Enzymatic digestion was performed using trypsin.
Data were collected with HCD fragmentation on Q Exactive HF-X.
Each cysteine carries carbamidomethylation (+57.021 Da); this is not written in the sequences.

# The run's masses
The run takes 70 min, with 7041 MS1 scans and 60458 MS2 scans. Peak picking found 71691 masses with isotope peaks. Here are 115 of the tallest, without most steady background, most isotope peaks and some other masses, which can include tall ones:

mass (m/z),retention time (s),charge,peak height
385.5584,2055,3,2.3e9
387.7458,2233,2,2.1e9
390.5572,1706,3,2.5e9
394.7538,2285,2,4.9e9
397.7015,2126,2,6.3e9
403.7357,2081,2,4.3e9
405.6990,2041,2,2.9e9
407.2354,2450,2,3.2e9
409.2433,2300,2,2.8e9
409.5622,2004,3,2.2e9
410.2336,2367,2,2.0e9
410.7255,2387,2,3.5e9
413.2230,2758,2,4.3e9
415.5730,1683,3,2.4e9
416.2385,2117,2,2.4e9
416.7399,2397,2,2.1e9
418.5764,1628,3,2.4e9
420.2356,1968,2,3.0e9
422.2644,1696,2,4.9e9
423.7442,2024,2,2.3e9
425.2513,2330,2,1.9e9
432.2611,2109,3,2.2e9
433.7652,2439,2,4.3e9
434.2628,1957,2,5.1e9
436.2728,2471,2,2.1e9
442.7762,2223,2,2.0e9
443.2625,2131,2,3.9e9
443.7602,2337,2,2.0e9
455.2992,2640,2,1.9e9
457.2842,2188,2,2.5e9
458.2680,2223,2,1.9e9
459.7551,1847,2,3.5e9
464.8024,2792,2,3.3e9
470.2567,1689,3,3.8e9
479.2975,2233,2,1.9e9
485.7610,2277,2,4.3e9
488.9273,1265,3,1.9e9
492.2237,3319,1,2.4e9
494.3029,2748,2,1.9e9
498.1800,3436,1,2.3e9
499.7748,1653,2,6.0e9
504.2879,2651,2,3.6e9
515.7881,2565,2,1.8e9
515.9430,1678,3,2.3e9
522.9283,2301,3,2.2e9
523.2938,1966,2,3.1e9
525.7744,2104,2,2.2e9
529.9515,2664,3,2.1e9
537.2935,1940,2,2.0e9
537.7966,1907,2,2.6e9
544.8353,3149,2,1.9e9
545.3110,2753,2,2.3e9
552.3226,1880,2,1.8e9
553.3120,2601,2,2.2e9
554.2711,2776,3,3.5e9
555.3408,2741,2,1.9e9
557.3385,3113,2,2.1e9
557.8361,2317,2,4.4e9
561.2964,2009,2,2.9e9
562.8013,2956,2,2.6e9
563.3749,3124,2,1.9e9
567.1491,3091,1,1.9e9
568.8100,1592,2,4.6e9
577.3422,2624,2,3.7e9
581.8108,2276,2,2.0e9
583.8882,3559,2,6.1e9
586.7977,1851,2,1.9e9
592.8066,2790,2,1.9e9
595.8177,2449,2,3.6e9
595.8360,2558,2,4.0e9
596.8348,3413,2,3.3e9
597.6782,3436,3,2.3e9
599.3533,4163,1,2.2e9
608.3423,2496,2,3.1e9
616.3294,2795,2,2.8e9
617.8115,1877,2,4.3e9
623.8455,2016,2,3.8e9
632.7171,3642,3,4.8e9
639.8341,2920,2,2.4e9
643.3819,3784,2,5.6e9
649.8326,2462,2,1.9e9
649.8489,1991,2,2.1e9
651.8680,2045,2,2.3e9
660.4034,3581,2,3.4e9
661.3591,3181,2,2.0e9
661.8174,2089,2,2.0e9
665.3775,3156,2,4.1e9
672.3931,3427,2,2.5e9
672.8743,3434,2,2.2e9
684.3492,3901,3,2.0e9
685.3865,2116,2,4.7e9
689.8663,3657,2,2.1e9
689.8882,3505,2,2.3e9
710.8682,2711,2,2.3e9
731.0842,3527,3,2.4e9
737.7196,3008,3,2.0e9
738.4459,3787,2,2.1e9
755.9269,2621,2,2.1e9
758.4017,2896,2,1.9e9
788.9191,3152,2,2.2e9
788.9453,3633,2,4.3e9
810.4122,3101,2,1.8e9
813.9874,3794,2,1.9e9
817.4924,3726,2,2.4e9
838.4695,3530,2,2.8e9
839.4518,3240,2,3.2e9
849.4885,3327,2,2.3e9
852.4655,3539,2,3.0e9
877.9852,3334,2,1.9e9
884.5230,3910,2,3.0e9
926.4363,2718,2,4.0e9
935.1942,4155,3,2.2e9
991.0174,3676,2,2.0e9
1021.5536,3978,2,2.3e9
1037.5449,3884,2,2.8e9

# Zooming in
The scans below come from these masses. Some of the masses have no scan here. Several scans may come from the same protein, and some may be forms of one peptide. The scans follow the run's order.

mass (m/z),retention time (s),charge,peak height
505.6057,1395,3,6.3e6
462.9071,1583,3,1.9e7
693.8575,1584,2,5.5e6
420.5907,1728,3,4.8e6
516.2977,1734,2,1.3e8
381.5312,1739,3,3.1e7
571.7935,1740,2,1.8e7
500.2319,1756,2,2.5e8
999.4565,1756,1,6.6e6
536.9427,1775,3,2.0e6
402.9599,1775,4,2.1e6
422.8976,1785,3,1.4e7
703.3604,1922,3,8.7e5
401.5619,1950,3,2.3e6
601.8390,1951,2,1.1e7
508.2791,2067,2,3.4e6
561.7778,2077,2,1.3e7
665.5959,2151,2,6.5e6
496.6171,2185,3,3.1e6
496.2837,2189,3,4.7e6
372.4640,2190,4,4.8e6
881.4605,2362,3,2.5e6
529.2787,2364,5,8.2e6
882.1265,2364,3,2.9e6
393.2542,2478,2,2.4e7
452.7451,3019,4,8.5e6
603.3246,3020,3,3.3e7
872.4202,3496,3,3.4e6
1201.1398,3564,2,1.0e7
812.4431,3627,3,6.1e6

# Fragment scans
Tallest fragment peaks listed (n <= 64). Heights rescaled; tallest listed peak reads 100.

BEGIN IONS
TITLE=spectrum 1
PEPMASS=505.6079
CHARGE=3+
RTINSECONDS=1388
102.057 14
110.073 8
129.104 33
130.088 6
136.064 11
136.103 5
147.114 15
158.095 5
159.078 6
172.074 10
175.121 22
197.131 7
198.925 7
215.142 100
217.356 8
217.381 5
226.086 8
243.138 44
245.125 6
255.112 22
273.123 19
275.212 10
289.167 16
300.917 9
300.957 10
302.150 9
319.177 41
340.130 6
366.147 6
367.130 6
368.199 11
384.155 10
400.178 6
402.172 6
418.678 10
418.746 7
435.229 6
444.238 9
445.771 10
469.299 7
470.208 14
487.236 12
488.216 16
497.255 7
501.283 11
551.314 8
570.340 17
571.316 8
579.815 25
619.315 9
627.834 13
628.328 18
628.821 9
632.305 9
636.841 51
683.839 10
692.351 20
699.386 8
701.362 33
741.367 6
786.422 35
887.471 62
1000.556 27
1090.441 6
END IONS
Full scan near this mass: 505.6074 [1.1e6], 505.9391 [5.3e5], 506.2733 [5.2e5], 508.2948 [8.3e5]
Putative peptide: IENGTITSETGHKK, high
Matched peaks: 215.142 = a2+ | 887.471 = y8+ | 636.841 = y12++ | 243.138 = b2+ | 786.422 = y7+ | 701.362 = y13++ | 129.104 = y1-H2O+ | 1000.556 = y9+ | 579.815 = y11++ | 255.112 = int. NGT-H2O | 692.351 = y13-H2O++ | 273.123 = int. NGT | 570.340 = y5+ | 147.114 = y1+ | 102.057 = imm(E) | 627.834 = y12-H2O++ | 172.074 = int. NG | 275.212 = y2+ | 444.238 = y8++ | 699.386 = y6+ | 110.073 = imm(H) | 469.299 = y4+ | 130.088 = y1-NH3+ | 435.229 = y8-H2O++ | 159.078 = int. GT

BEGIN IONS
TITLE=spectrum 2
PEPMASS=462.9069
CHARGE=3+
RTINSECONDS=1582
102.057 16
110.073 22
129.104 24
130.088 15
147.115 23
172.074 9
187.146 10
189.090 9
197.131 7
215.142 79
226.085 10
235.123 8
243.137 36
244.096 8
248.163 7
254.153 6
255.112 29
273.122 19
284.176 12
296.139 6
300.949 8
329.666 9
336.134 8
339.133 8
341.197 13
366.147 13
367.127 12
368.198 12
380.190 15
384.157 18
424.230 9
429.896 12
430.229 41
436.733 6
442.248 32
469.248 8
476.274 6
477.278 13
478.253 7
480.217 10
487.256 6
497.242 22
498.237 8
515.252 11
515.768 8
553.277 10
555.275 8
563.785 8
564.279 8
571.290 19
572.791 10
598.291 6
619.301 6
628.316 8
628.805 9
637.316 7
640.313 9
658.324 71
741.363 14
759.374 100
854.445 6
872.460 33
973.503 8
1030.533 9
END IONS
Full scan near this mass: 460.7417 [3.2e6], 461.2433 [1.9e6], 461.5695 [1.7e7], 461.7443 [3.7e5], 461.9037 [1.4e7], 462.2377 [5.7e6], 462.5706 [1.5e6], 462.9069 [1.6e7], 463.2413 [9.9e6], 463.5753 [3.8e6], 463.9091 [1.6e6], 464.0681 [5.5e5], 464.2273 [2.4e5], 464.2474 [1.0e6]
Relative to scan 1, the neutral mass is about 128.10 Da lighter. Recurring here: scan 1's b2+ and y1+. Shifted by that mass: scan 1's y4+ to 341.197 (y3+ here), y5+ to 442.248 (y4+ here), y6+ to 571.290 (y5+ here), y7+ to 658.324 (y6+ here), y8+ to 759.374 (y7+ here).
Putative peptide: IENGTITSETGHK, high
Matched peaks: 759.374 = y7+ | 215.142 = a2+ | 658.324 = y6+ | 243.137 = b2+ | 872.460 = y8+ | 442.248 = y4+ | 255.112 = int. NGT-H2O | 129.104 = y1-H2O+ | 147.115 = y1+ | 497.242 = b5-H2O+ | 110.073 = imm(H) | 571.290 = y5+ | 273.122 = int. NGT | 102.057 = imm(E) | 130.088 = y1-NH3+ | 380.190 = y7++ | 741.363 = y7-H2O+ | 341.197 = y3+ | 284.176 = y2+ | 515.252 = b5+ | 572.791 = y11++ | 553.277 = y5-H2O+ | 226.085 = int. EN-H2O | 424.230 = y4-H2O+ | 172.074 = int. NG | 640.313 = y6-H2O+ | 329.666 = y6++ | 189.090 = int. TS | 628.805 = y12-NH3++ | 1030.533 = y10+ | 628.316 = y12-H2O++ | 515.768 = y10++ | 563.785 = y11-H2O++ | 244.096 = int. EN | 973.503 = y9+ | 564.279 = y11-NH3++ | 478.253 = y9-H2O++ | 637.316 = y12++ | 436.733 = y8++ | 296.139 = int. TGH | 854.445 = y8-H2O+ | 487.256 = y9++

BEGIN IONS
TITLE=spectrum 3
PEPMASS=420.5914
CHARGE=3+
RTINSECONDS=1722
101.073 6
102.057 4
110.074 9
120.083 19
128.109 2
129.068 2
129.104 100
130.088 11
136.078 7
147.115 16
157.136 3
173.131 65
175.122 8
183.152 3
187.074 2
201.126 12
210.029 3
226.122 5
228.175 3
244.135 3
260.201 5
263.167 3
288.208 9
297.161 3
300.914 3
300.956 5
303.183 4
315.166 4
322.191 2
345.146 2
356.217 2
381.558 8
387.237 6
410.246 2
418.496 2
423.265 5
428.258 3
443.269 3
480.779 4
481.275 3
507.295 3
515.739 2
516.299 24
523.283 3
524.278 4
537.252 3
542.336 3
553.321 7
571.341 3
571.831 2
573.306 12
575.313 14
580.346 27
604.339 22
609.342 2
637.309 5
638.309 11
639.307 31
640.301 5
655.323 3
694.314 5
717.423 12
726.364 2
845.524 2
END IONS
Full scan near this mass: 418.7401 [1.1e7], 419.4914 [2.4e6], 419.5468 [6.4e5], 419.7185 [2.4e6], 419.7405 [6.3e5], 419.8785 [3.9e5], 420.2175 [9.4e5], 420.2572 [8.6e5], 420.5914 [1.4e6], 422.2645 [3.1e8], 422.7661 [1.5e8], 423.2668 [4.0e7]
Putative peptide: VKADKLSEQLK picked at isotope +1, high
Matched peaks: 129.104 = y1-H2O+ | 580.346 = y10++ | 516.299 = y9++ | 604.339 = y5+ | 147.115 = y1+ | 717.423 = y6+ | 130.088 = y1-NH3+ | 101.073 = imm(Q) | 423.265 = y7++ | 260.201 = y2+ | 480.779 = y8++ | 102.057 = imm(E) | 228.175 = b2+ | 542.336 = b5+ | 507.295 = y9-H2O++ | 428.258 = int. ADKL | 571.341 = y10-H2O++ | 443.269 = int. KADK | 571.831 = y10-NH3++ | 345.146 = int. SEQ | 845.524 = y7+

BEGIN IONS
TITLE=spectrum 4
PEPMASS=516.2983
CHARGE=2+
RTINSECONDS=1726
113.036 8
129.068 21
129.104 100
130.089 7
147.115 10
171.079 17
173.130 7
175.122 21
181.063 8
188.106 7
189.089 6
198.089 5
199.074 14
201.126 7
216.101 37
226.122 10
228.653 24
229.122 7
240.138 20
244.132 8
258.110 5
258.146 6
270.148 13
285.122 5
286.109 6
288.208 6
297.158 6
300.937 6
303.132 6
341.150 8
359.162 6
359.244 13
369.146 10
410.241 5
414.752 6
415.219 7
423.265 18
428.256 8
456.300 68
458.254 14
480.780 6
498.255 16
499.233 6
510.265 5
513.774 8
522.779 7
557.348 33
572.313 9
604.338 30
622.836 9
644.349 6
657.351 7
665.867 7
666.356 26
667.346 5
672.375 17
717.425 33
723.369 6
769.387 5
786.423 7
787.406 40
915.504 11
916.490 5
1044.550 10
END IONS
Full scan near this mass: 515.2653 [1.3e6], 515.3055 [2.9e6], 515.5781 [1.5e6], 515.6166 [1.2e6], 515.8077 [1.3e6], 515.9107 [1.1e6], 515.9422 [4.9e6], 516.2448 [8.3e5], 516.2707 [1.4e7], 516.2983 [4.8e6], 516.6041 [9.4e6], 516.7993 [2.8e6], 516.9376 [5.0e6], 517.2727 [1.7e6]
Putative peptide: ADKLSEQLK, high
Matched peaks: 129.104 = y1-H2O+ | 717.425 = y6+ | 604.338 = y5+ | 423.265 = y7++ | 147.115 = y1+ | 428.256 = b4+ | 130.089 = y1-NH3+ | 258.146 = b5++ | 414.752 = y7-NH3++ | 480.780 = y8++ | 297.158 = b3-H2O+ | 410.241 = b4-H2O+
Probable co-eluting peptide: TNSTVEKNDTPAIR, charge 3, m/z 515.94; its peaks: 175.122 = y1+ | 216.101 = b2+ | 288.208 = y2+ | 303.132 = b3+ | 359.244 = y3+ | 456.300 = y4+ | 557.348 = y5+ | 672.375 = y6+ | 786.423 = y7+

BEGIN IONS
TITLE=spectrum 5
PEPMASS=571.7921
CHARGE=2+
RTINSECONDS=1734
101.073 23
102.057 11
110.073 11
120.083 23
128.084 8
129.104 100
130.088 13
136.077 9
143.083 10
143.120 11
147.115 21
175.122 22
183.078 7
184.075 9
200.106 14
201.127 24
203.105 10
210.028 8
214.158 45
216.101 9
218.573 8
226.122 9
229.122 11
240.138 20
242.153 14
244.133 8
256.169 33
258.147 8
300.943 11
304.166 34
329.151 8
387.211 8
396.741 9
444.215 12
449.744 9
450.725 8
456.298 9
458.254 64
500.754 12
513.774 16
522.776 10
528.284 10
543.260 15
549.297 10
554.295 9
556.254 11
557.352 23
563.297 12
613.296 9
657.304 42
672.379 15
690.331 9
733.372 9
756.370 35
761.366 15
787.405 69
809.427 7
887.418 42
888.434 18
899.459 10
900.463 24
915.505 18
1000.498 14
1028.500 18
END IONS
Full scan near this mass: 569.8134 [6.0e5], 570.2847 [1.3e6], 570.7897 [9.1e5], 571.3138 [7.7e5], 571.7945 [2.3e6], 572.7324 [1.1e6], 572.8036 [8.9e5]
Putative peptide: AAIMVTHDER, high
Matched peaks: 657.304 = y5+ | 887.418 = y7+ | 756.370 = y6+ | 304.166 = y2+ | 256.169 = b3+ | 175.122 = y1+ | 1000.498 = y8+ | 444.215 = y7++ | 500.754 = y8++ | 556.254 = y4+ | 110.073 = imm(H) | 102.057 = imm(E) | 143.083 = b2+ | 387.211 = b4+

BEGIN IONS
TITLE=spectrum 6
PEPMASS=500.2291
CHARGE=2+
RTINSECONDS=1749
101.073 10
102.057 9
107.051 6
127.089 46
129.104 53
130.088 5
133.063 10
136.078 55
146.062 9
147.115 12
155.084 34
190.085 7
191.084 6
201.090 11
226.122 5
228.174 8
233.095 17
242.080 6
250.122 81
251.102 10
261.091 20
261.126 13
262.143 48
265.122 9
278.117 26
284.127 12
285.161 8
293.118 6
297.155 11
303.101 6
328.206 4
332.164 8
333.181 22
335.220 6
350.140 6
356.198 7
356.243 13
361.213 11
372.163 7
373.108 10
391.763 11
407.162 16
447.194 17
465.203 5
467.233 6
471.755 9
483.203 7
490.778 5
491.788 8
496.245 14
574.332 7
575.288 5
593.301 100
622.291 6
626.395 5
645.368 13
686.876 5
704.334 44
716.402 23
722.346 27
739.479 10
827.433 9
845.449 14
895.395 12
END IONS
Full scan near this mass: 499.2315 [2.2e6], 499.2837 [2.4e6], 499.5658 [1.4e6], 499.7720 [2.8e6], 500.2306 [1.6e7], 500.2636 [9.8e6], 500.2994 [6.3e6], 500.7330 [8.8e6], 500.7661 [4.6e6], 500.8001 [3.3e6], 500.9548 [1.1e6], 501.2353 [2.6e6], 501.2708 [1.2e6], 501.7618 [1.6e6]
Putative peptide: NYEPYADK, fairly high
Matched peaks: 593.301 = y5+ | 250.122 = a2+ | 136.078 = imm(Y) | 129.104 = y1-H2O+ | 262.143 = y2+ | 704.334 = y6-H2O+ | 722.346 = y6+ | 278.117 = b2+ | 333.181 = y3+ | 261.091 = b2-NH3+ | 447.194 = int. PYAD | 407.162 = b3+ | 496.245 = y4+ | 261.126 = int. PY | 147.115 = y1+ | 297.155 = y5++ | 265.122 = int. YE-CO | 102.057 = imm(E) | 332.164 = int. PYA | 293.118 = int. YE | 350.140 = int. YAD | 130.088 = y1-NH3+ | 575.288 = y5-H2O+

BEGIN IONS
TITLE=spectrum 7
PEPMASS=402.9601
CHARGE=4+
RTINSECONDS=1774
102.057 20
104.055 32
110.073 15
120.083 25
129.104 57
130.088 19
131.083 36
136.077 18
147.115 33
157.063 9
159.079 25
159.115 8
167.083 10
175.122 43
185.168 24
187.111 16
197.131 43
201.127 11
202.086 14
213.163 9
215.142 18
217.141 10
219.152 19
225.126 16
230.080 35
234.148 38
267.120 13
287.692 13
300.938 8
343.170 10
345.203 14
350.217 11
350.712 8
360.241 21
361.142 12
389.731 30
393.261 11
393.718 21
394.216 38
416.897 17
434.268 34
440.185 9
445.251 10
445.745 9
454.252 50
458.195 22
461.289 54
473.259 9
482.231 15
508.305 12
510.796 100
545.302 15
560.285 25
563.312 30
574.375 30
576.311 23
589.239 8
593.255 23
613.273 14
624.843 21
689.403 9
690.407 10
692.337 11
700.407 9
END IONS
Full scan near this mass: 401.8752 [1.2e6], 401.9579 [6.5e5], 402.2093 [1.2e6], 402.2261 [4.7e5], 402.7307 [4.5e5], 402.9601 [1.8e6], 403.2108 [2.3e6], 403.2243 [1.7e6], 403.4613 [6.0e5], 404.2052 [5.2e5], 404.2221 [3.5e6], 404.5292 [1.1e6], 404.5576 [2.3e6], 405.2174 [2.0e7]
Putative peptide: SASDPMLENRPVHR, high
Matched peaks: 510.796 = y8++ | 454.252 = y7++ | 175.122 = y1+ | 131.083 = a2+ | 104.055 = imm(M) | 389.731 = y6++ | 159.079 = b2+ | 576.311 = y9++ | 458.195 = b5+ | 624.843 = y10++ | 102.057 = imm(E) | 416.897 = y10+++ | 110.073 = imm(H) | 508.305 = y4+ | 361.142 = b4+ | 445.251 = y7-H2O++ | 445.745 = y7-NH3++ | 440.185 = b5-H2O+ | 589.239 = b6+

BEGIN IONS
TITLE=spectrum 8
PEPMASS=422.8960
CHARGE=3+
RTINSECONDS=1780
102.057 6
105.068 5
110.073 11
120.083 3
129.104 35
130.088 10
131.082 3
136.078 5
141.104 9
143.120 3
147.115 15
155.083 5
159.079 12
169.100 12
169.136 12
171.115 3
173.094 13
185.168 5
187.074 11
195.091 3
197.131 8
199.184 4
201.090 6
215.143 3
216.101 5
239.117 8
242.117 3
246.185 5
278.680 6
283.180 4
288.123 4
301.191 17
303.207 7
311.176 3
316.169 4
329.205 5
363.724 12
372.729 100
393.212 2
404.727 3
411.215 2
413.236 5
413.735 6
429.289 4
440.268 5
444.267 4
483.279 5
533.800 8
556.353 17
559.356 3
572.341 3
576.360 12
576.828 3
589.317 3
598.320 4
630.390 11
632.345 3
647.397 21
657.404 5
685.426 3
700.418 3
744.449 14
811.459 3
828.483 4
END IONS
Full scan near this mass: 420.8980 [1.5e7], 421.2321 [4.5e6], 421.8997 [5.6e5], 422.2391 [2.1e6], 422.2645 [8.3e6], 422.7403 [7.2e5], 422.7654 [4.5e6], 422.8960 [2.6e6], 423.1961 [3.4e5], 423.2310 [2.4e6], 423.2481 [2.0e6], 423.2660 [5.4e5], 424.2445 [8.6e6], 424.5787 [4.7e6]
Putative peptide: AETHQFLHGVK, high
Matched peaks: 129.104 = y1-H2O+ | 147.115 = y1+ | 173.094 = a2+ | 110.073 = imm(H) | 130.088 = y1-NH3+ | 533.800 = y9++ | 303.207 = y3+ | 201.090 = b2+ | 102.057 = imm(E) | 440.268 = y4+ | 246.185 = y2+ | 483.279 = y8++ | 828.483 = y7+ | 598.320 = y10++ | 120.083 = imm(F) | 589.317 = y10-H2O++ | 700.418 = y6+ | 811.459 = y7-NH3+
Probable co-eluting peptide: VPAFKPGK, charge 2, m/z 422.26; its peaks: 197.131 = b2+ | 301.191 = y3+ | 429.289 = y4+ | 576.360 = y5+ | 647.397 = y6+ | 744.449 = y7+

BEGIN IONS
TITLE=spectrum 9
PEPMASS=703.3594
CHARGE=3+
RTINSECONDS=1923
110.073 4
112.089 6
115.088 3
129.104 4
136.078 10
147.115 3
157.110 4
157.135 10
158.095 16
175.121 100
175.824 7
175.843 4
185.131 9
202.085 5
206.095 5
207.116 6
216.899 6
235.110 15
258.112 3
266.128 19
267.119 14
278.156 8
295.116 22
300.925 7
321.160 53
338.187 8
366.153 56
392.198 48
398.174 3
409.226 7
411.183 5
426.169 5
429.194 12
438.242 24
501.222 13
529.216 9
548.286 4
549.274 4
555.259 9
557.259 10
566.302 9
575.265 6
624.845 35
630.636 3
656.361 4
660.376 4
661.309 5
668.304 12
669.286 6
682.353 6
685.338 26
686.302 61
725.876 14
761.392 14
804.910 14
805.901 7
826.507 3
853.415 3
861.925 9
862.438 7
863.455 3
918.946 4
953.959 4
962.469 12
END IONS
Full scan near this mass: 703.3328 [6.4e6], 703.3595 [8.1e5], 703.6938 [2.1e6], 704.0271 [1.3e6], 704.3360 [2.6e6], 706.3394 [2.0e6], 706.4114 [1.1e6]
Putative peptide: LASNNSASDPMLENRPVHR, high
Matched peaks: 175.121 = y1+ | 624.845 = y10++ | 158.095 = y1-NH3+ | 761.392 = y13++ | 804.910 = y14++ | 725.876 = y12++ | 962.469 = y17++ | 157.135 = a2+ | 861.925 = y15++ | 185.131 = b2+ | 682.353 = y11++ | 112.089 = imm(R-NH3) | 918.946 = y16++ | 157.110 = y1-H2O+ | 110.073 = imm(H) | 953.959 = y17-NH3++ | 853.415 = y15-NH3++

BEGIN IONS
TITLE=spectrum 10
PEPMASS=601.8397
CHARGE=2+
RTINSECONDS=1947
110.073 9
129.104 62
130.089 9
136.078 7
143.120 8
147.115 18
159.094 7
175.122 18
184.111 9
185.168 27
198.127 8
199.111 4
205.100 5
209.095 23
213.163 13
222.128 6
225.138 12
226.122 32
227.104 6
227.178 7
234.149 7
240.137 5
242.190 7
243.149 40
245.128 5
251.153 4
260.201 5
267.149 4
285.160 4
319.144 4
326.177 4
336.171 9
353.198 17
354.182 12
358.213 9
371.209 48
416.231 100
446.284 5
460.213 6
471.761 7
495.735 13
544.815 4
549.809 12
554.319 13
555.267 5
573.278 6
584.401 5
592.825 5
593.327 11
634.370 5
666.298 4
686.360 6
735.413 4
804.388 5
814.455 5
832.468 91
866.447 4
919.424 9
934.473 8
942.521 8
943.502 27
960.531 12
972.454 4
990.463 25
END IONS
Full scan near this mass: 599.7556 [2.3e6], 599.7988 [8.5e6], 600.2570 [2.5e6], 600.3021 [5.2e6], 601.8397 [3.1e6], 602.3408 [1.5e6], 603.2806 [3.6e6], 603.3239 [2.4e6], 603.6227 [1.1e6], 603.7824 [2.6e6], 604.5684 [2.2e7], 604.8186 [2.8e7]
Putative peptide: NKQPTSTWIK, high
Matched peaks: 832.468 = y7+ | 129.104 = y1-H2O+ | 371.209 = b3+ | 243.149 = b2+ | 226.122 = b2-NH3+ | 943.502 = y8-NH3+ | 147.115 = y1+ | 353.198 = b3-H2O+ | 960.531 = y8+ | 354.182 = b3-NH3+ | 225.138 = b2-H2O+ | 593.327 = prec-NH3++ | 130.089 = y1-NH3+ | 942.521 = y8-H2O+ | 471.761 = y8-H2O++ | 242.190 = y2-H2O+ | 159.094 = imm(W) | 573.278 = int. PTSTW | 686.360 = int. PTSTWI | 814.455 = y7-H2O+ | 634.370 = y5+ | 446.284 = y3+ | 260.201 = y2+ | 199.111 = int. PT | 544.815 = y9++ | 285.160 = b5++ | 735.413 = y6+

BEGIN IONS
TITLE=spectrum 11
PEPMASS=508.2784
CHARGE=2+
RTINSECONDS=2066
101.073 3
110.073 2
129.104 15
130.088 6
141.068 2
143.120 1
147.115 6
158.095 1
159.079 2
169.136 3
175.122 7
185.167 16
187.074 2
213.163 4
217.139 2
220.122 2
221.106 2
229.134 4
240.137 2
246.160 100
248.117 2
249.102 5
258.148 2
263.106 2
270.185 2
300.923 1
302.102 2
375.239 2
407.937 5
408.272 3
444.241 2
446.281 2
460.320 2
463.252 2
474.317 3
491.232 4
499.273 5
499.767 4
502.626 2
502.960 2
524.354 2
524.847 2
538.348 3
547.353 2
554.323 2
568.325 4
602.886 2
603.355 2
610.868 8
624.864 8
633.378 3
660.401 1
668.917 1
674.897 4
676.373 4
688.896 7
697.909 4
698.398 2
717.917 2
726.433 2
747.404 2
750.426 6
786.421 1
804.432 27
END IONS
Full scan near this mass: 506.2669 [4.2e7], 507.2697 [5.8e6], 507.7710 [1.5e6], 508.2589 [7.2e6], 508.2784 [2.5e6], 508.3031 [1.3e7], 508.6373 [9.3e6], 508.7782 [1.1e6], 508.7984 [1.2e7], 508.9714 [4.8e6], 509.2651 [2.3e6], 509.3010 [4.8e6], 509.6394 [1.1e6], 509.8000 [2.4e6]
Putative peptide: QHFEVLSR, fairly high
Matched peaks: 175.122 = y1+ | 750.426 = y6+ | 499.273 = prec-H2O++ | 249.102 = b2-NH3+ | 499.767 = prec-NH3++ | 101.073 = a1+ | 603.355 = y5+ | 248.117 = b2-H2O+ | 375.239 = y3+ | 110.073 = imm(H) | 158.095 = y1-NH3+

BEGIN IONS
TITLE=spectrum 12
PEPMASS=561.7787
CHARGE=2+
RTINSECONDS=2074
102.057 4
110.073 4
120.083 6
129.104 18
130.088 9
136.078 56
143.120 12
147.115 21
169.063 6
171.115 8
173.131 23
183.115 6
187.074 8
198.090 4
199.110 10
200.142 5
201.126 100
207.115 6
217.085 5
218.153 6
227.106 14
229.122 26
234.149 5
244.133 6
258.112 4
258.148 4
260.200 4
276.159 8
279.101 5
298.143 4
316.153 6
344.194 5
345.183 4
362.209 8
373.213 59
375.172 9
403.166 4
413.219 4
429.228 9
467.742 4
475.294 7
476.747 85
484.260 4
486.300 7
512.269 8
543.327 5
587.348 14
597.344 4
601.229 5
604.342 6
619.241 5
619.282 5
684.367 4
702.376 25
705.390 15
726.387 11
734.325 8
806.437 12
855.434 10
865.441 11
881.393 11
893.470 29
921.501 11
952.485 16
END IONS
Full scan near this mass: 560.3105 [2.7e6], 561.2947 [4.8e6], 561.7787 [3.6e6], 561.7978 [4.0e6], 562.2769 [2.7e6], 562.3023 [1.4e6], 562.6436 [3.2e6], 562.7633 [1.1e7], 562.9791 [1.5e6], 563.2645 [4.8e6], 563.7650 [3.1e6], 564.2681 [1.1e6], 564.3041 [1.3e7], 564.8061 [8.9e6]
Putative peptide: EGAYDTLPEK, high
Matched peaks: 373.213 = y3+ | 136.078 = imm(Y) | 702.376 = y6+ | 147.115 = y1+ | 129.104 = y1-H2O+ | 587.348 = y5+ | 865.441 = y7+ | 130.088 = y1-NH3+ | 187.074 = b2+ | 276.159 = y2+ | 486.300 = y4+ | 169.063 = b2-H2O+ | 619.241 = b6-H2O+ | 258.148 = y2-H2O+ | 258.112 = b3+ | 102.057 = a1+ | 403.166 = b4-H2O+ | 684.367 = y6-H2O+
Probable co-eluting peptide: DLSTTEIQSK, charge 2, m/z 561.30; its peaks: 229.122 = b2+ | 234.149 = y2+ | 316.153 = b3+ | 362.209 = y3+ | 475.294 = y4+ | 604.342 = y5+ | 705.390 = y6+ | 806.437 = y7+ | 893.470 = y8+

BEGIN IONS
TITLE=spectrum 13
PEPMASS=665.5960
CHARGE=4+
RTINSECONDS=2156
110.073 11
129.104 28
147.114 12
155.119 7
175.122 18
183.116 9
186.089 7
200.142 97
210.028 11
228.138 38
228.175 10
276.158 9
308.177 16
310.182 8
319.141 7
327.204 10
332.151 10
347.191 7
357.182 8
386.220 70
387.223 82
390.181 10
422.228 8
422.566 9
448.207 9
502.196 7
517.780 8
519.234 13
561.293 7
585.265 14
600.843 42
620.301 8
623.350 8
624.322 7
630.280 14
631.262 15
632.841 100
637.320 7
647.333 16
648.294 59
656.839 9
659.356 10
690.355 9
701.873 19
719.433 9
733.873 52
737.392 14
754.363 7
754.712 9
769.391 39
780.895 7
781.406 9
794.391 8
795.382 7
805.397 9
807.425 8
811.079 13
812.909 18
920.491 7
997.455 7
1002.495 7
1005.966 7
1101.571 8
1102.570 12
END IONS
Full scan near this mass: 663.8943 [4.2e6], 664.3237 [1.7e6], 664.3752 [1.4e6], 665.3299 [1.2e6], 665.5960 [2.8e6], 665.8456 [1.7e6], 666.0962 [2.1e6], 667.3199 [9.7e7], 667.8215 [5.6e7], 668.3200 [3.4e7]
Putative peptide: NIVAHLASNNSASDPM(ox)LENRPVHR picked at isotope +1, fairly high
Matched peaks: 632.841 = y10++ | 200.142 = a2+ | 733.873 = y12++ | 600.843 = y10-CH4SO++ | 769.391 = y13++ | 228.138 = b2+ | 701.873 = y12-CH4SO++ | 175.122 = y1+ | 812.909 = y14++ | 308.177 = int. VAH | 737.392 = y13-CH4SO++ | 811.079 = y22+++ | 110.073 = imm(H) | 327.204 = b3+ | 719.433 = b7+ | 690.355 = y11++ | 422.566 = y10+++ M+1 | 357.182 = int. LEN | 517.780 = b10++ | 310.182 = b3-NH3+ | 422.228 = y10+++ | 624.322 = y10-NH3++ | 561.293 = b11++

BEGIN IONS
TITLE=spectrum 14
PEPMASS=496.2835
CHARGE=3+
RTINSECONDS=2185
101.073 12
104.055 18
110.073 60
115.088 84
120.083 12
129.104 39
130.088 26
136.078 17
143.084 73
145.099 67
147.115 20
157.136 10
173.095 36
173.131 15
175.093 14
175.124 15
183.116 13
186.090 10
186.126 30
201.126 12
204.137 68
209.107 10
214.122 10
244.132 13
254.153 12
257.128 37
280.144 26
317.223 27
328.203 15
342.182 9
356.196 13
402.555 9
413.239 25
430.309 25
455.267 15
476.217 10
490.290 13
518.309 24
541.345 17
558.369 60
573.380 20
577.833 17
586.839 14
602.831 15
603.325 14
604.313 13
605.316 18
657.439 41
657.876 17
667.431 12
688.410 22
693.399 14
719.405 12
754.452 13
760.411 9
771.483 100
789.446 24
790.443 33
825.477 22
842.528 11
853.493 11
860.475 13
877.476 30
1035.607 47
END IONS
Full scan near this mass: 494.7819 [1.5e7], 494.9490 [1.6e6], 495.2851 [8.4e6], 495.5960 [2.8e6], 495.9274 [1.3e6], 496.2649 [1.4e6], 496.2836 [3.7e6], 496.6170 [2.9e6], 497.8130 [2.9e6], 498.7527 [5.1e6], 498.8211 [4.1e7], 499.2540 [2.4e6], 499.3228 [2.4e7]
Putative peptide: TAAAHPIHDALTLR, high
Matched peaks: 145.099 = a2+ | 110.073 = imm(H) | 1035.607 = y9+ | 173.095 = b2+ | 186.126 = y3-H2O++ | 280.144 = int. AAH | 413.239 = y7++ | 518.309 = y9++ | 825.477 = y7+ | 688.410 = y6+ | 573.380 = y5+ | 657.876 = y12++ | 577.833 = y10-H2O++ | 586.839 = y10++ | 693.399 = y13++ | 244.132 = b3+ | 214.122 = int. AAA

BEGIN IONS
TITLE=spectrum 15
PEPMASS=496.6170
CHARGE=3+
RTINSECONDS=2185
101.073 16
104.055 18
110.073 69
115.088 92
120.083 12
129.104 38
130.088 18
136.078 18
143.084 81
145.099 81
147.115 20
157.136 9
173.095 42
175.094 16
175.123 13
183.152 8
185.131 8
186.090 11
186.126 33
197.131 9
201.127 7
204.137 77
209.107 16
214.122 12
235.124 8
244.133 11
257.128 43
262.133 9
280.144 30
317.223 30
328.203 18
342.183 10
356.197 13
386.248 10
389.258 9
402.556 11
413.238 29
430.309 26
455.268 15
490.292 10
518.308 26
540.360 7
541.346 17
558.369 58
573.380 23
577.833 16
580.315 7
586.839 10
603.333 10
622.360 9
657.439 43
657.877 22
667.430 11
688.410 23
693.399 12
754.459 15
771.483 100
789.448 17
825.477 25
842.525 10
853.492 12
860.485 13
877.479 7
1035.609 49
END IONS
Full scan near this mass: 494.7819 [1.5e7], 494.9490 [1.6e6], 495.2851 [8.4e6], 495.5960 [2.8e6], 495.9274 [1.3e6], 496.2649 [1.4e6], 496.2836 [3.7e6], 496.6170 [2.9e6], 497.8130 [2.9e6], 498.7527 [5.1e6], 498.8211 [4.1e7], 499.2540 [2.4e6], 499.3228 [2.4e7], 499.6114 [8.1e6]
Putative peptide: TAAAHPIHDALTLR picked at isotope +1, high
Matched peaks: 145.099 = a2+ | 110.073 = imm(H) | 1035.609 = y9+ | 173.095 = b2+ | 186.126 = y3-H2O++ | 280.144 = int. AAH | 413.238 = y7++ | 518.308 = y9++ | 825.477 = y7+ | 573.380 = y5+ | 688.410 = y6+ | 657.877 = y12++ | 577.833 = y10-H2O++ | 175.123 = y1+ | 693.399 = y13++ | 214.122 = int. AAA | 244.133 = b3+ | 586.839 = y10++ | 622.360 = y11++ | 389.258 = y3+

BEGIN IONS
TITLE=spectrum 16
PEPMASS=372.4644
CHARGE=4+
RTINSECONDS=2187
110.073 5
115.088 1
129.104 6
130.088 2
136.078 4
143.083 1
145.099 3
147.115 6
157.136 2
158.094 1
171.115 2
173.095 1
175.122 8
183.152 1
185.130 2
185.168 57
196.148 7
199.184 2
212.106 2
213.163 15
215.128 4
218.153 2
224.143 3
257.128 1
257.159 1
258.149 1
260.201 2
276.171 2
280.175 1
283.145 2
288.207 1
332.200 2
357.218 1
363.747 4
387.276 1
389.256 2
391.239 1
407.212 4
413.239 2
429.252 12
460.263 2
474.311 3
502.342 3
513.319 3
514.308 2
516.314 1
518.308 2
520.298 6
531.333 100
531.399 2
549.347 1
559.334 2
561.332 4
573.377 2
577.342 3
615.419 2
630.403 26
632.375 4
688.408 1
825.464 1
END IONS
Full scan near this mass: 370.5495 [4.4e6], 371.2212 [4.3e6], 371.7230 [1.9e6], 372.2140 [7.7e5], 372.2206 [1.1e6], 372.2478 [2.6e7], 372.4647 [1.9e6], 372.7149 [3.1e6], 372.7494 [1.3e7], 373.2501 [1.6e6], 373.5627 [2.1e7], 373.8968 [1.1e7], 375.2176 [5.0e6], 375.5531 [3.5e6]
The same neutral mass as scan 14, in a different charge state and at about the same time. Recurring here: scan 14's b2+, y5+, y6+, y7+, y7++ and y9++.
Putative peptide: TAAAHPIHDALTLR, fairly high
Matched peaks: 175.122 = y1+ | 110.073 = imm(H) | 145.099 = a2+ | 502.342 = y4+ | 389.256 = y3+ | 518.308 = y9++ | 413.239 = y7++ | 573.377 = y5+ | 173.095 = b2+ | 688.408 = y6+ | 158.094 = y1-NH3+ | 288.207 = y2+ | 825.464 = y7+

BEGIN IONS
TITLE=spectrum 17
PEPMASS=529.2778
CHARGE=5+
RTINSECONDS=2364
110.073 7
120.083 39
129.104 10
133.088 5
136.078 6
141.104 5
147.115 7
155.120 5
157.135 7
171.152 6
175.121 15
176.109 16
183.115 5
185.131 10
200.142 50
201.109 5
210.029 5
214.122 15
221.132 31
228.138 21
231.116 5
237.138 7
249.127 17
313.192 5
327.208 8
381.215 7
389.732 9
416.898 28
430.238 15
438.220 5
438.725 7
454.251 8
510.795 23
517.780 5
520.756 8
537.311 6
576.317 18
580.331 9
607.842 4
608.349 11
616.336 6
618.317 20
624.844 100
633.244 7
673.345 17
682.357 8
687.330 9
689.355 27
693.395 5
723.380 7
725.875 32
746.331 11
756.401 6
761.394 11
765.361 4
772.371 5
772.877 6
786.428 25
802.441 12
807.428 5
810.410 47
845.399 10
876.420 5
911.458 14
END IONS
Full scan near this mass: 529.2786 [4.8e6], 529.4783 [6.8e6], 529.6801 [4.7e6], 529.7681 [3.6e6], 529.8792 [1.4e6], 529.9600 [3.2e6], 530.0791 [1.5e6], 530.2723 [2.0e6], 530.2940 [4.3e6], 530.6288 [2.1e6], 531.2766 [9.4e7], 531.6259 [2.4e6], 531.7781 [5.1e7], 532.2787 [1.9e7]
Against scan 9, this peptide measures about 534.30 Da heavier. Shared peaks include scan 9's y1+, y10++, y11++, y12++ and y13++.
Putative peptide: NIVAHLASNNSASDPMLENRPVHR, high
Matched peaks: 624.844 = y10++ | 200.142 = a2+ | 725.875 = y12++ | 416.898 = y10+++ | 510.795 = y8++ | 228.138 = b2+ | 576.317 = y9++ | 175.121 = y1+ | 761.394 = y13++ | 185.131 = int. LA | 389.732 = y6++ | 327.208 = b3+ | 682.357 = y11++ | 454.251 = y7++ | 157.135 = int. LA-CO | 110.073 = imm(H) | 381.215 = b4-NH3+ | 237.138 = int. VH | 616.336 = y10-NH3++ | 517.780 = b10++
Probable co-eluting peptide: FTSDAGVFSK, charge 2, m/z 529.77; its peaks: 147.115 = y1+ | 249.127 = b2+ | 537.311 = y5+ | 608.349 = y6+ | 723.380 = y7+ | 810.410 = y8+ | 911.458 = y9+

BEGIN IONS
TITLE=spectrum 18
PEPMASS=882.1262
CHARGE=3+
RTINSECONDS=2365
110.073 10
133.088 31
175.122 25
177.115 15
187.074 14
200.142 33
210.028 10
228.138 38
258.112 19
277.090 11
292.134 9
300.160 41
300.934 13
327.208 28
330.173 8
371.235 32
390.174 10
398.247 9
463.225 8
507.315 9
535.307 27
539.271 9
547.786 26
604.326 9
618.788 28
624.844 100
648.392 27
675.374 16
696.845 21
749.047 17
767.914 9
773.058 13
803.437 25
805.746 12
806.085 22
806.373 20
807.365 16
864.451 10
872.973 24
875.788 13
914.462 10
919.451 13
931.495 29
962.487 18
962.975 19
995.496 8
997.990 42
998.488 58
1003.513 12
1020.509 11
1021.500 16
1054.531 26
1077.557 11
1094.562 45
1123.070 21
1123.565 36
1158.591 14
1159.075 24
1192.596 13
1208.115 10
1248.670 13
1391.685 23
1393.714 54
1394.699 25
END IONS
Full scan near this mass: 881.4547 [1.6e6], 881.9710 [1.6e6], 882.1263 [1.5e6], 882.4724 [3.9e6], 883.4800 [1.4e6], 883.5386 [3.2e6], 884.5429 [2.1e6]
Putative peptide: NIVAHLASNNSASDPMLENRPVHR picked at isotope +2, fairly high
Matched peaks: 624.844 = y10++ | 998.488 = y18++ M+1 | 997.990 = y18++ | 228.138 = b2+ | 1123.565 = y20++ M+1 | 200.142 = a2+ | 327.208 = b3+ | 535.307 = b5+ | 648.392 = b6+ | 1054.531 = y19++ | 1394.699 = b14+ | 175.122 = y1+ | 806.085 = y22+++ M+1 | 1123.070 = y20++ | 1158.591 = y21++ | 1248.670 = y10+ | 875.788 = prec-NH3+++ | 805.746 = y22+++ | 110.073 = imm(H) | 1208.115 = y22++ | 507.315 = a5+ | 398.247 = b4+

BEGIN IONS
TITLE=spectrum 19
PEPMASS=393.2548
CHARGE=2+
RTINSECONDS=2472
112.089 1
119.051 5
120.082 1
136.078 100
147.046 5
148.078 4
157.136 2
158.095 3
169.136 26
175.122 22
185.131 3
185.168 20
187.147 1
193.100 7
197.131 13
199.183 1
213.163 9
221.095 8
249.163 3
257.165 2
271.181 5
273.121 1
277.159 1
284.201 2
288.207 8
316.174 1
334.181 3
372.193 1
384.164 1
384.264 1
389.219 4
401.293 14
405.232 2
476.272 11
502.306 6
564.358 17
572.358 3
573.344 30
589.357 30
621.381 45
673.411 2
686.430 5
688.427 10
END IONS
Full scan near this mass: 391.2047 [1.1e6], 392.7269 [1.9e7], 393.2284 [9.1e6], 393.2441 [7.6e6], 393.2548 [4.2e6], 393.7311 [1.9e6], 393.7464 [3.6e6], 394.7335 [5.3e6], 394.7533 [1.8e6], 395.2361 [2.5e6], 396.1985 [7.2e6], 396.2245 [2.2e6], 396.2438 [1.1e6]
Putative peptide: VLALVDR, high
Matched peaks: 573.344 = y5+ | 175.122 = y1+ | 185.168 = a2+ | 213.163 = b2+ | 502.306 = y4+ | 686.430 = y6+ | 389.219 = y3+ | 158.095 = y1-NH3+ | 284.201 = b3+ | 273.121 = y2-NH3+ | 112.089 = imm(R-NH3) | 372.193 = y3-NH3+

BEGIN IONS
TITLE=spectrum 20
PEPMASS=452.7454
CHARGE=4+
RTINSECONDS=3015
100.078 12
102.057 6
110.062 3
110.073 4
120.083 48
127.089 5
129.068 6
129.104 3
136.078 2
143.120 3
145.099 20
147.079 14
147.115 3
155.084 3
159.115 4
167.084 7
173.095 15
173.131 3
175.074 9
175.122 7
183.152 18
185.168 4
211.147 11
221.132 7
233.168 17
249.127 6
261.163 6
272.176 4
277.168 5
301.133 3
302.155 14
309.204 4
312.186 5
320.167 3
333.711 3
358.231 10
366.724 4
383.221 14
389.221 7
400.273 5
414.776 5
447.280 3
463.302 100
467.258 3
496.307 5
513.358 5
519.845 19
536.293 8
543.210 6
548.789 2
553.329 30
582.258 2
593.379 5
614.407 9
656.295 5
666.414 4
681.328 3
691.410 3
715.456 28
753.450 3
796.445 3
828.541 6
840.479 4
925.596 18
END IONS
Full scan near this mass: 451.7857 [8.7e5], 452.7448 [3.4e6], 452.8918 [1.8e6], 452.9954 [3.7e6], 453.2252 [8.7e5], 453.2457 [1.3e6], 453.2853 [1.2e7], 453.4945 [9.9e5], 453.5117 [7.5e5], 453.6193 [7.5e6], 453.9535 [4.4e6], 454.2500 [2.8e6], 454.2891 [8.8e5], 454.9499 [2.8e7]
Putative peptide: SSVDSHELLSSLGLAHR, high
Matched peaks: 553.329 = y5+ | 383.221 = y3+ | 147.079 = a2+ | 175.074 = b2+ | 175.122 = y1+ | 102.057 = imm(E) | 312.186 = y2+ | 496.307 = y4+ | 277.168 = y5++ | 110.073 = imm(H) | 666.414 = y6+ | 840.479 = y8+ | 333.711 = y6++ | 753.450 = y7+
Probable co-eluting peptide: ATFLPLTTIKPR, charge 3, m/z 453.28; its peaks: 173.095 = b2+ | 272.176 = y2+ | 320.167 = b3+ | 400.273 = y3+ | 513.358 = y4+ | 614.407 = y5+ | 715.456 = y6+ | 828.541 = y7+ | 925.596 = y8+

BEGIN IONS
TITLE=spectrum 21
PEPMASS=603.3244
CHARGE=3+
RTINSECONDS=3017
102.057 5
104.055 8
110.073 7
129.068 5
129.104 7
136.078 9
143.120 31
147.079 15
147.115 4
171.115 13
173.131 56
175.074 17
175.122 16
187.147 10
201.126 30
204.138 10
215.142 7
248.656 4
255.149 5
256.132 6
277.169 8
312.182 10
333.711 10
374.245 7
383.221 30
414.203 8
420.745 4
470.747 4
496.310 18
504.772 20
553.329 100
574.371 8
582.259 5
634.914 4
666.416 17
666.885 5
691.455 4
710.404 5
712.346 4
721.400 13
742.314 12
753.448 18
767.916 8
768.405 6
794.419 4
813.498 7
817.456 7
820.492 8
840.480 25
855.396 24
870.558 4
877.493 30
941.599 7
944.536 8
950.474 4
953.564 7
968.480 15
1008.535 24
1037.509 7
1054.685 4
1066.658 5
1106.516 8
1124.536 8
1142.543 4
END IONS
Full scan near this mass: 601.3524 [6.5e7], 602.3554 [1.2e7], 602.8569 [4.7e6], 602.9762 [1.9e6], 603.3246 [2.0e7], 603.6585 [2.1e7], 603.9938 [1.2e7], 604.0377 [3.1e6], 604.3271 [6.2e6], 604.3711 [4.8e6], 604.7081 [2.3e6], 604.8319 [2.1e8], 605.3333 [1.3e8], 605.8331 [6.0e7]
Same neutral mass as scan 20, at another charge and at about the same time. The peaks in common include scan 20's y3+, y4+, y5+, y5++, y6+, y6++, y7+ and y8+.
Putative peptide: SSVDSHELLSSLGLAHR, high
Matched peaks: 553.329 = y5+ | 173.131 = int. LS-CO | 143.120 = int. LG-CO | 201.126 = int. LS | 383.221 = y3+ | 840.480 = y8+ | 855.396 = b8+ | 496.310 = y4+ | 753.448 = y7+ | 666.416 = y6+ | 175.074 = b2+ | 175.122 = y1+ | 147.079 = a2+ | 968.480 = b9+ | 171.115 = int. LG | 742.314 = b7+ | 312.182 = y2+ | 333.711 = y6++ | 277.169 = y5++ | 1124.536 = b11-H2O+ | 767.916 = y14++ | 110.073 = imm(H) | 817.456 = y15++ | 953.564 = y9+ | 1037.509 = b10-H2O+ | 256.132 = b3-H2O+ | 102.057 = imm(E) | 1066.658 = y10+ | 710.404 = y13++ | 666.885 = y12++ | 248.656 = y4++ | 420.745 = y8++ | 1142.543 = b11+ | 950.474 = b9-H2O+

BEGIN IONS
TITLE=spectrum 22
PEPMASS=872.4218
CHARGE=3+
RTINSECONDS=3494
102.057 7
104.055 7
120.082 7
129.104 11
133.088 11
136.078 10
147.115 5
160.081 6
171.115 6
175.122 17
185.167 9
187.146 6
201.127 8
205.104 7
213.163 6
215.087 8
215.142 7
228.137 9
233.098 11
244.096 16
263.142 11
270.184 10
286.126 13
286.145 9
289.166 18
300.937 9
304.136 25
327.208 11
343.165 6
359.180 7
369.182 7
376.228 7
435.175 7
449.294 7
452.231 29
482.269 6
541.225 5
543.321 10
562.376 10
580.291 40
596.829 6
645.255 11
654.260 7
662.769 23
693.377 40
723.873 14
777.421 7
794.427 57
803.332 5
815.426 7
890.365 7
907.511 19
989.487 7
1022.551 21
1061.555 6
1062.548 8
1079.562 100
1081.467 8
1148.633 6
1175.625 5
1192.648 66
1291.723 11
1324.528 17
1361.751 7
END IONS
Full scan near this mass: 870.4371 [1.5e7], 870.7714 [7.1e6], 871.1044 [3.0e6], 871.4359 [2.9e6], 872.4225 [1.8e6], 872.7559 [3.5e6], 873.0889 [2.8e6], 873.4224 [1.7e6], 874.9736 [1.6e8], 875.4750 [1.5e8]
Putative peptide: MTAMSSATDNANEVIGDLTLQYNR, high
Matched peaks: 1079.562 = y9+ | 1192.648 = y10+ | 794.427 = y6+ | 580.291 = y4+ | 693.377 = y5+ | 452.231 = y3+ | 304.136 = b3+ | 907.511 = y7+ | 289.166 = y2+ | 175.122 = y1+ | 1324.528 = b13+ | 244.096 = int. NE | 286.126 = b3-H2O+ | 233.098 = b2+ | 1291.723 = y11+ | 270.184 = int. VIG | 136.078 = imm(Y) | 185.167 = int. VI-CO | 286.145 = int. IGD | 215.087 = b2-H2O+ | 435.175 = b4+ | 104.055 = imm(M) | 102.057 = imm(E) | 205.104 = a2+ | 215.142 = int. LT | 343.165 = int. NEV | 171.115 = int. IG | 1061.555 = y9-H2O+ | 596.829 = y10++ | 213.163 = int. VI | 187.146 = int. LT-CO | 1175.625 = y10-NH3+

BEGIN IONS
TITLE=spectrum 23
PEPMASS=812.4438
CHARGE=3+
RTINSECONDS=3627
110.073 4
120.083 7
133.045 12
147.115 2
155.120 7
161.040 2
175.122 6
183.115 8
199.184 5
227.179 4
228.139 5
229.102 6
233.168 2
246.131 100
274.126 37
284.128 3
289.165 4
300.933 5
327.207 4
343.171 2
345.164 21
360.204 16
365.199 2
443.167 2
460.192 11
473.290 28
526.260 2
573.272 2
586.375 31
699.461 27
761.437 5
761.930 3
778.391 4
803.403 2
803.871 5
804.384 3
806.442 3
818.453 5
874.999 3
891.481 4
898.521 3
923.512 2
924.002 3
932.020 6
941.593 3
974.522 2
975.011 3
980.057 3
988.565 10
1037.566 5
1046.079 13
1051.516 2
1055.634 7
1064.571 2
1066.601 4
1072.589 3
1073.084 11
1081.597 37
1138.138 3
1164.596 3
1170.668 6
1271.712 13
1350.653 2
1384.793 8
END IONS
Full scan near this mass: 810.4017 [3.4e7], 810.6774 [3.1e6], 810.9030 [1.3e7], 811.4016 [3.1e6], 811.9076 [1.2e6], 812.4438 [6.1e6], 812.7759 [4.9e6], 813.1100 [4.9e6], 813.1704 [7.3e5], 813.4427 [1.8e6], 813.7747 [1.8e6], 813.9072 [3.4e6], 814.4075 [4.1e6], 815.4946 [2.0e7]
Putative peptide: CLADLNLNHLTDNELLIIANR, high
Matched peaks: 246.131 = a2+ | 1081.597 = y19++ | 274.126 = b2+ | 586.375 = y5+ | 473.290 = y4+ | 699.461 = y6+ | 345.164 = b3+ | 360.204 = y3+ | 1046.079 = y18++ | 1271.712 = y11+ | 133.045 = a1+ | 1073.084 = y19-NH3++ | 460.192 = b4+ | 988.565 = y17++ | 1384.793 = y12+ | 1055.634 = y9+ | 932.020 = y16++ | 175.122 = y1+ | 1170.668 = y10+ | 199.184 = int. LL-CO | 818.453 = y14++ | 1037.566 = y18-NH3++ | 803.871 = b14-NH3++ | 761.437 = y13++ | 228.139 = int. LN | 110.073 = imm(H) | 289.165 = y2+ | 227.179 = int. LL | 1138.138 = y20++ | 1164.596 = b10+ | 941.593 = y8+ | 874.999 = y15++ | 980.057 = y17-NH3++ | 1072.589 = y19-H2O++ | 806.442 = prec-H2O+++ | 573.272 = b5+ | 923.512 = y16-NH3++ | 526.260 = b9++ | 1051.516 = b9+ | 365.199 = int. LNH

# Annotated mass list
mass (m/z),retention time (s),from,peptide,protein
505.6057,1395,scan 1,IENGTITSETGHKK,ABC transporter ATP-binding protein (A0A1D2KCC4)
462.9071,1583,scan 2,IENGTITSETGHK,ABC transporter ATP-binding protein (A0A1D2KCC4)
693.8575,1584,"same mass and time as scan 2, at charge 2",IENGTITSETGHK,ABC transporter ATP-binding protein (A0A1D2KCC4)
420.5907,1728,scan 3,VKADKLSEQLK picked at isotope +1,UPF0237 protein BTBSAS_10169 (A0A1D2LM79)
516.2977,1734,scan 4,ADKLSEQLK,UPF0237 protein BTBSAS_10169 (A0A1D2LM79)
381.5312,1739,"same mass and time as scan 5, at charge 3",AAIMVTHDER,ABC transporter ATP-binding protein (A0A1D2KCC4)
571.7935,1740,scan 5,AAIMVTHDER,ABC transporter ATP-binding protein (A0A1D2KCC4)
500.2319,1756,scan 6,NYEPYADK,atpG
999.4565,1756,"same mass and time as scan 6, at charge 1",NYEPYADK,atpG
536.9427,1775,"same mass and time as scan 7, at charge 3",SASDPMLENRPVHR,atpG
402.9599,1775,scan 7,SASDPMLENRPVHR,atpG
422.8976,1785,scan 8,AETHQFLHGVK,Oxidoreductase (A0A1D2LFT8)
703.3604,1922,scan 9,LASNNSASDPMLENRPVHR,atpG
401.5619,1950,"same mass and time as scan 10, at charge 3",NKQPTSTWIK,Oxidoreductase (A0A1D2LFT8)
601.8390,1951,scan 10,NKQPTSTWIK,Oxidoreductase (A0A1D2LFT8)
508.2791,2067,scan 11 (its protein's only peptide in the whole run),QHFEVLSR,GNAT family N-acetyltransferase (A0A291C0L5) (rests on one peptide)
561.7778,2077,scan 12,EGAYDTLPEK,Oxidoreductase (A0A1D2LFT8)
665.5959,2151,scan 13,NIVAHLASNNSASDPM(ox)LENRPVHR picked at isotope +1,atpG
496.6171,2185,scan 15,TAAAHPIHDALTLR picked at isotope +1,Oxidoreductase (A0A1D2LFT8)
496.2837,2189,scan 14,TAAAHPIHDALTLR,Oxidoreductase (A0A1D2LFT8)
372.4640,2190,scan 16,TAAAHPIHDALTLR,Oxidoreductase (A0A1D2LFT8)
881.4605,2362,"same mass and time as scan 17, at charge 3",NIVAHLASNNSASDPMLENRPVHR,atpG
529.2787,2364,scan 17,NIVAHLASNNSASDPMLENRPVHR,atpG
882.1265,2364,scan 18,NIVAHLASNNSASDPMLENRPVHR picked at isotope +2,atpG
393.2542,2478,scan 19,VLALVDR,ABC transporter ATP-binding protein (A0A1D2KCC4)
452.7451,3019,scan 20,SSVDSHELLSSLGLAHR,ABC transporter ATP-binding protein (A0A1D2KCC4)
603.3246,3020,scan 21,SSVDSHELLSSLGLAHR,ABC transporter ATP-binding protein (A0A1D2KCC4)
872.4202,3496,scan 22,MTAMSSATDNANEVIGDLTLQYNR,atpG
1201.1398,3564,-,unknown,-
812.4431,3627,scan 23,CLADLNLNHLTDNELLIIANR,Oxidoreductase (A0A1D2LFT8)

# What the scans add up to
- Scans 1, 2, 5, 19, 20 and 21: 5 peptides of ABC transporter ATP-binding protein (BTBSAS_10224, A0A1D2KCC4). These scans cover residues 118-134, 194-210 and 214-227 of its 230 residues.
- Scans 3 and 4: 2 peptides of UPF0237 protein BTBSAS_10169 (BTBSAS_10169, A0A1D2LM79). These scans cover residues 62-72 of its 89 residues.
- Scans 6, 7, 9, 13, 17, 18 and 22: 5 peptides of ATP synthase gamma chain (atpG, A0A1D2LG36). These scans cover residues 41-48, 51-74 and 243-266 of its 287 residues.
- Scans 8, 10, 12, 14, 15, 16 and 23: 5 peptides of Oxidoreductase (CNY62_09315, A0A1D2LFT8). These scans cover residues 18-27, 222-231, 253-277 and 310-330 of its 362 residues.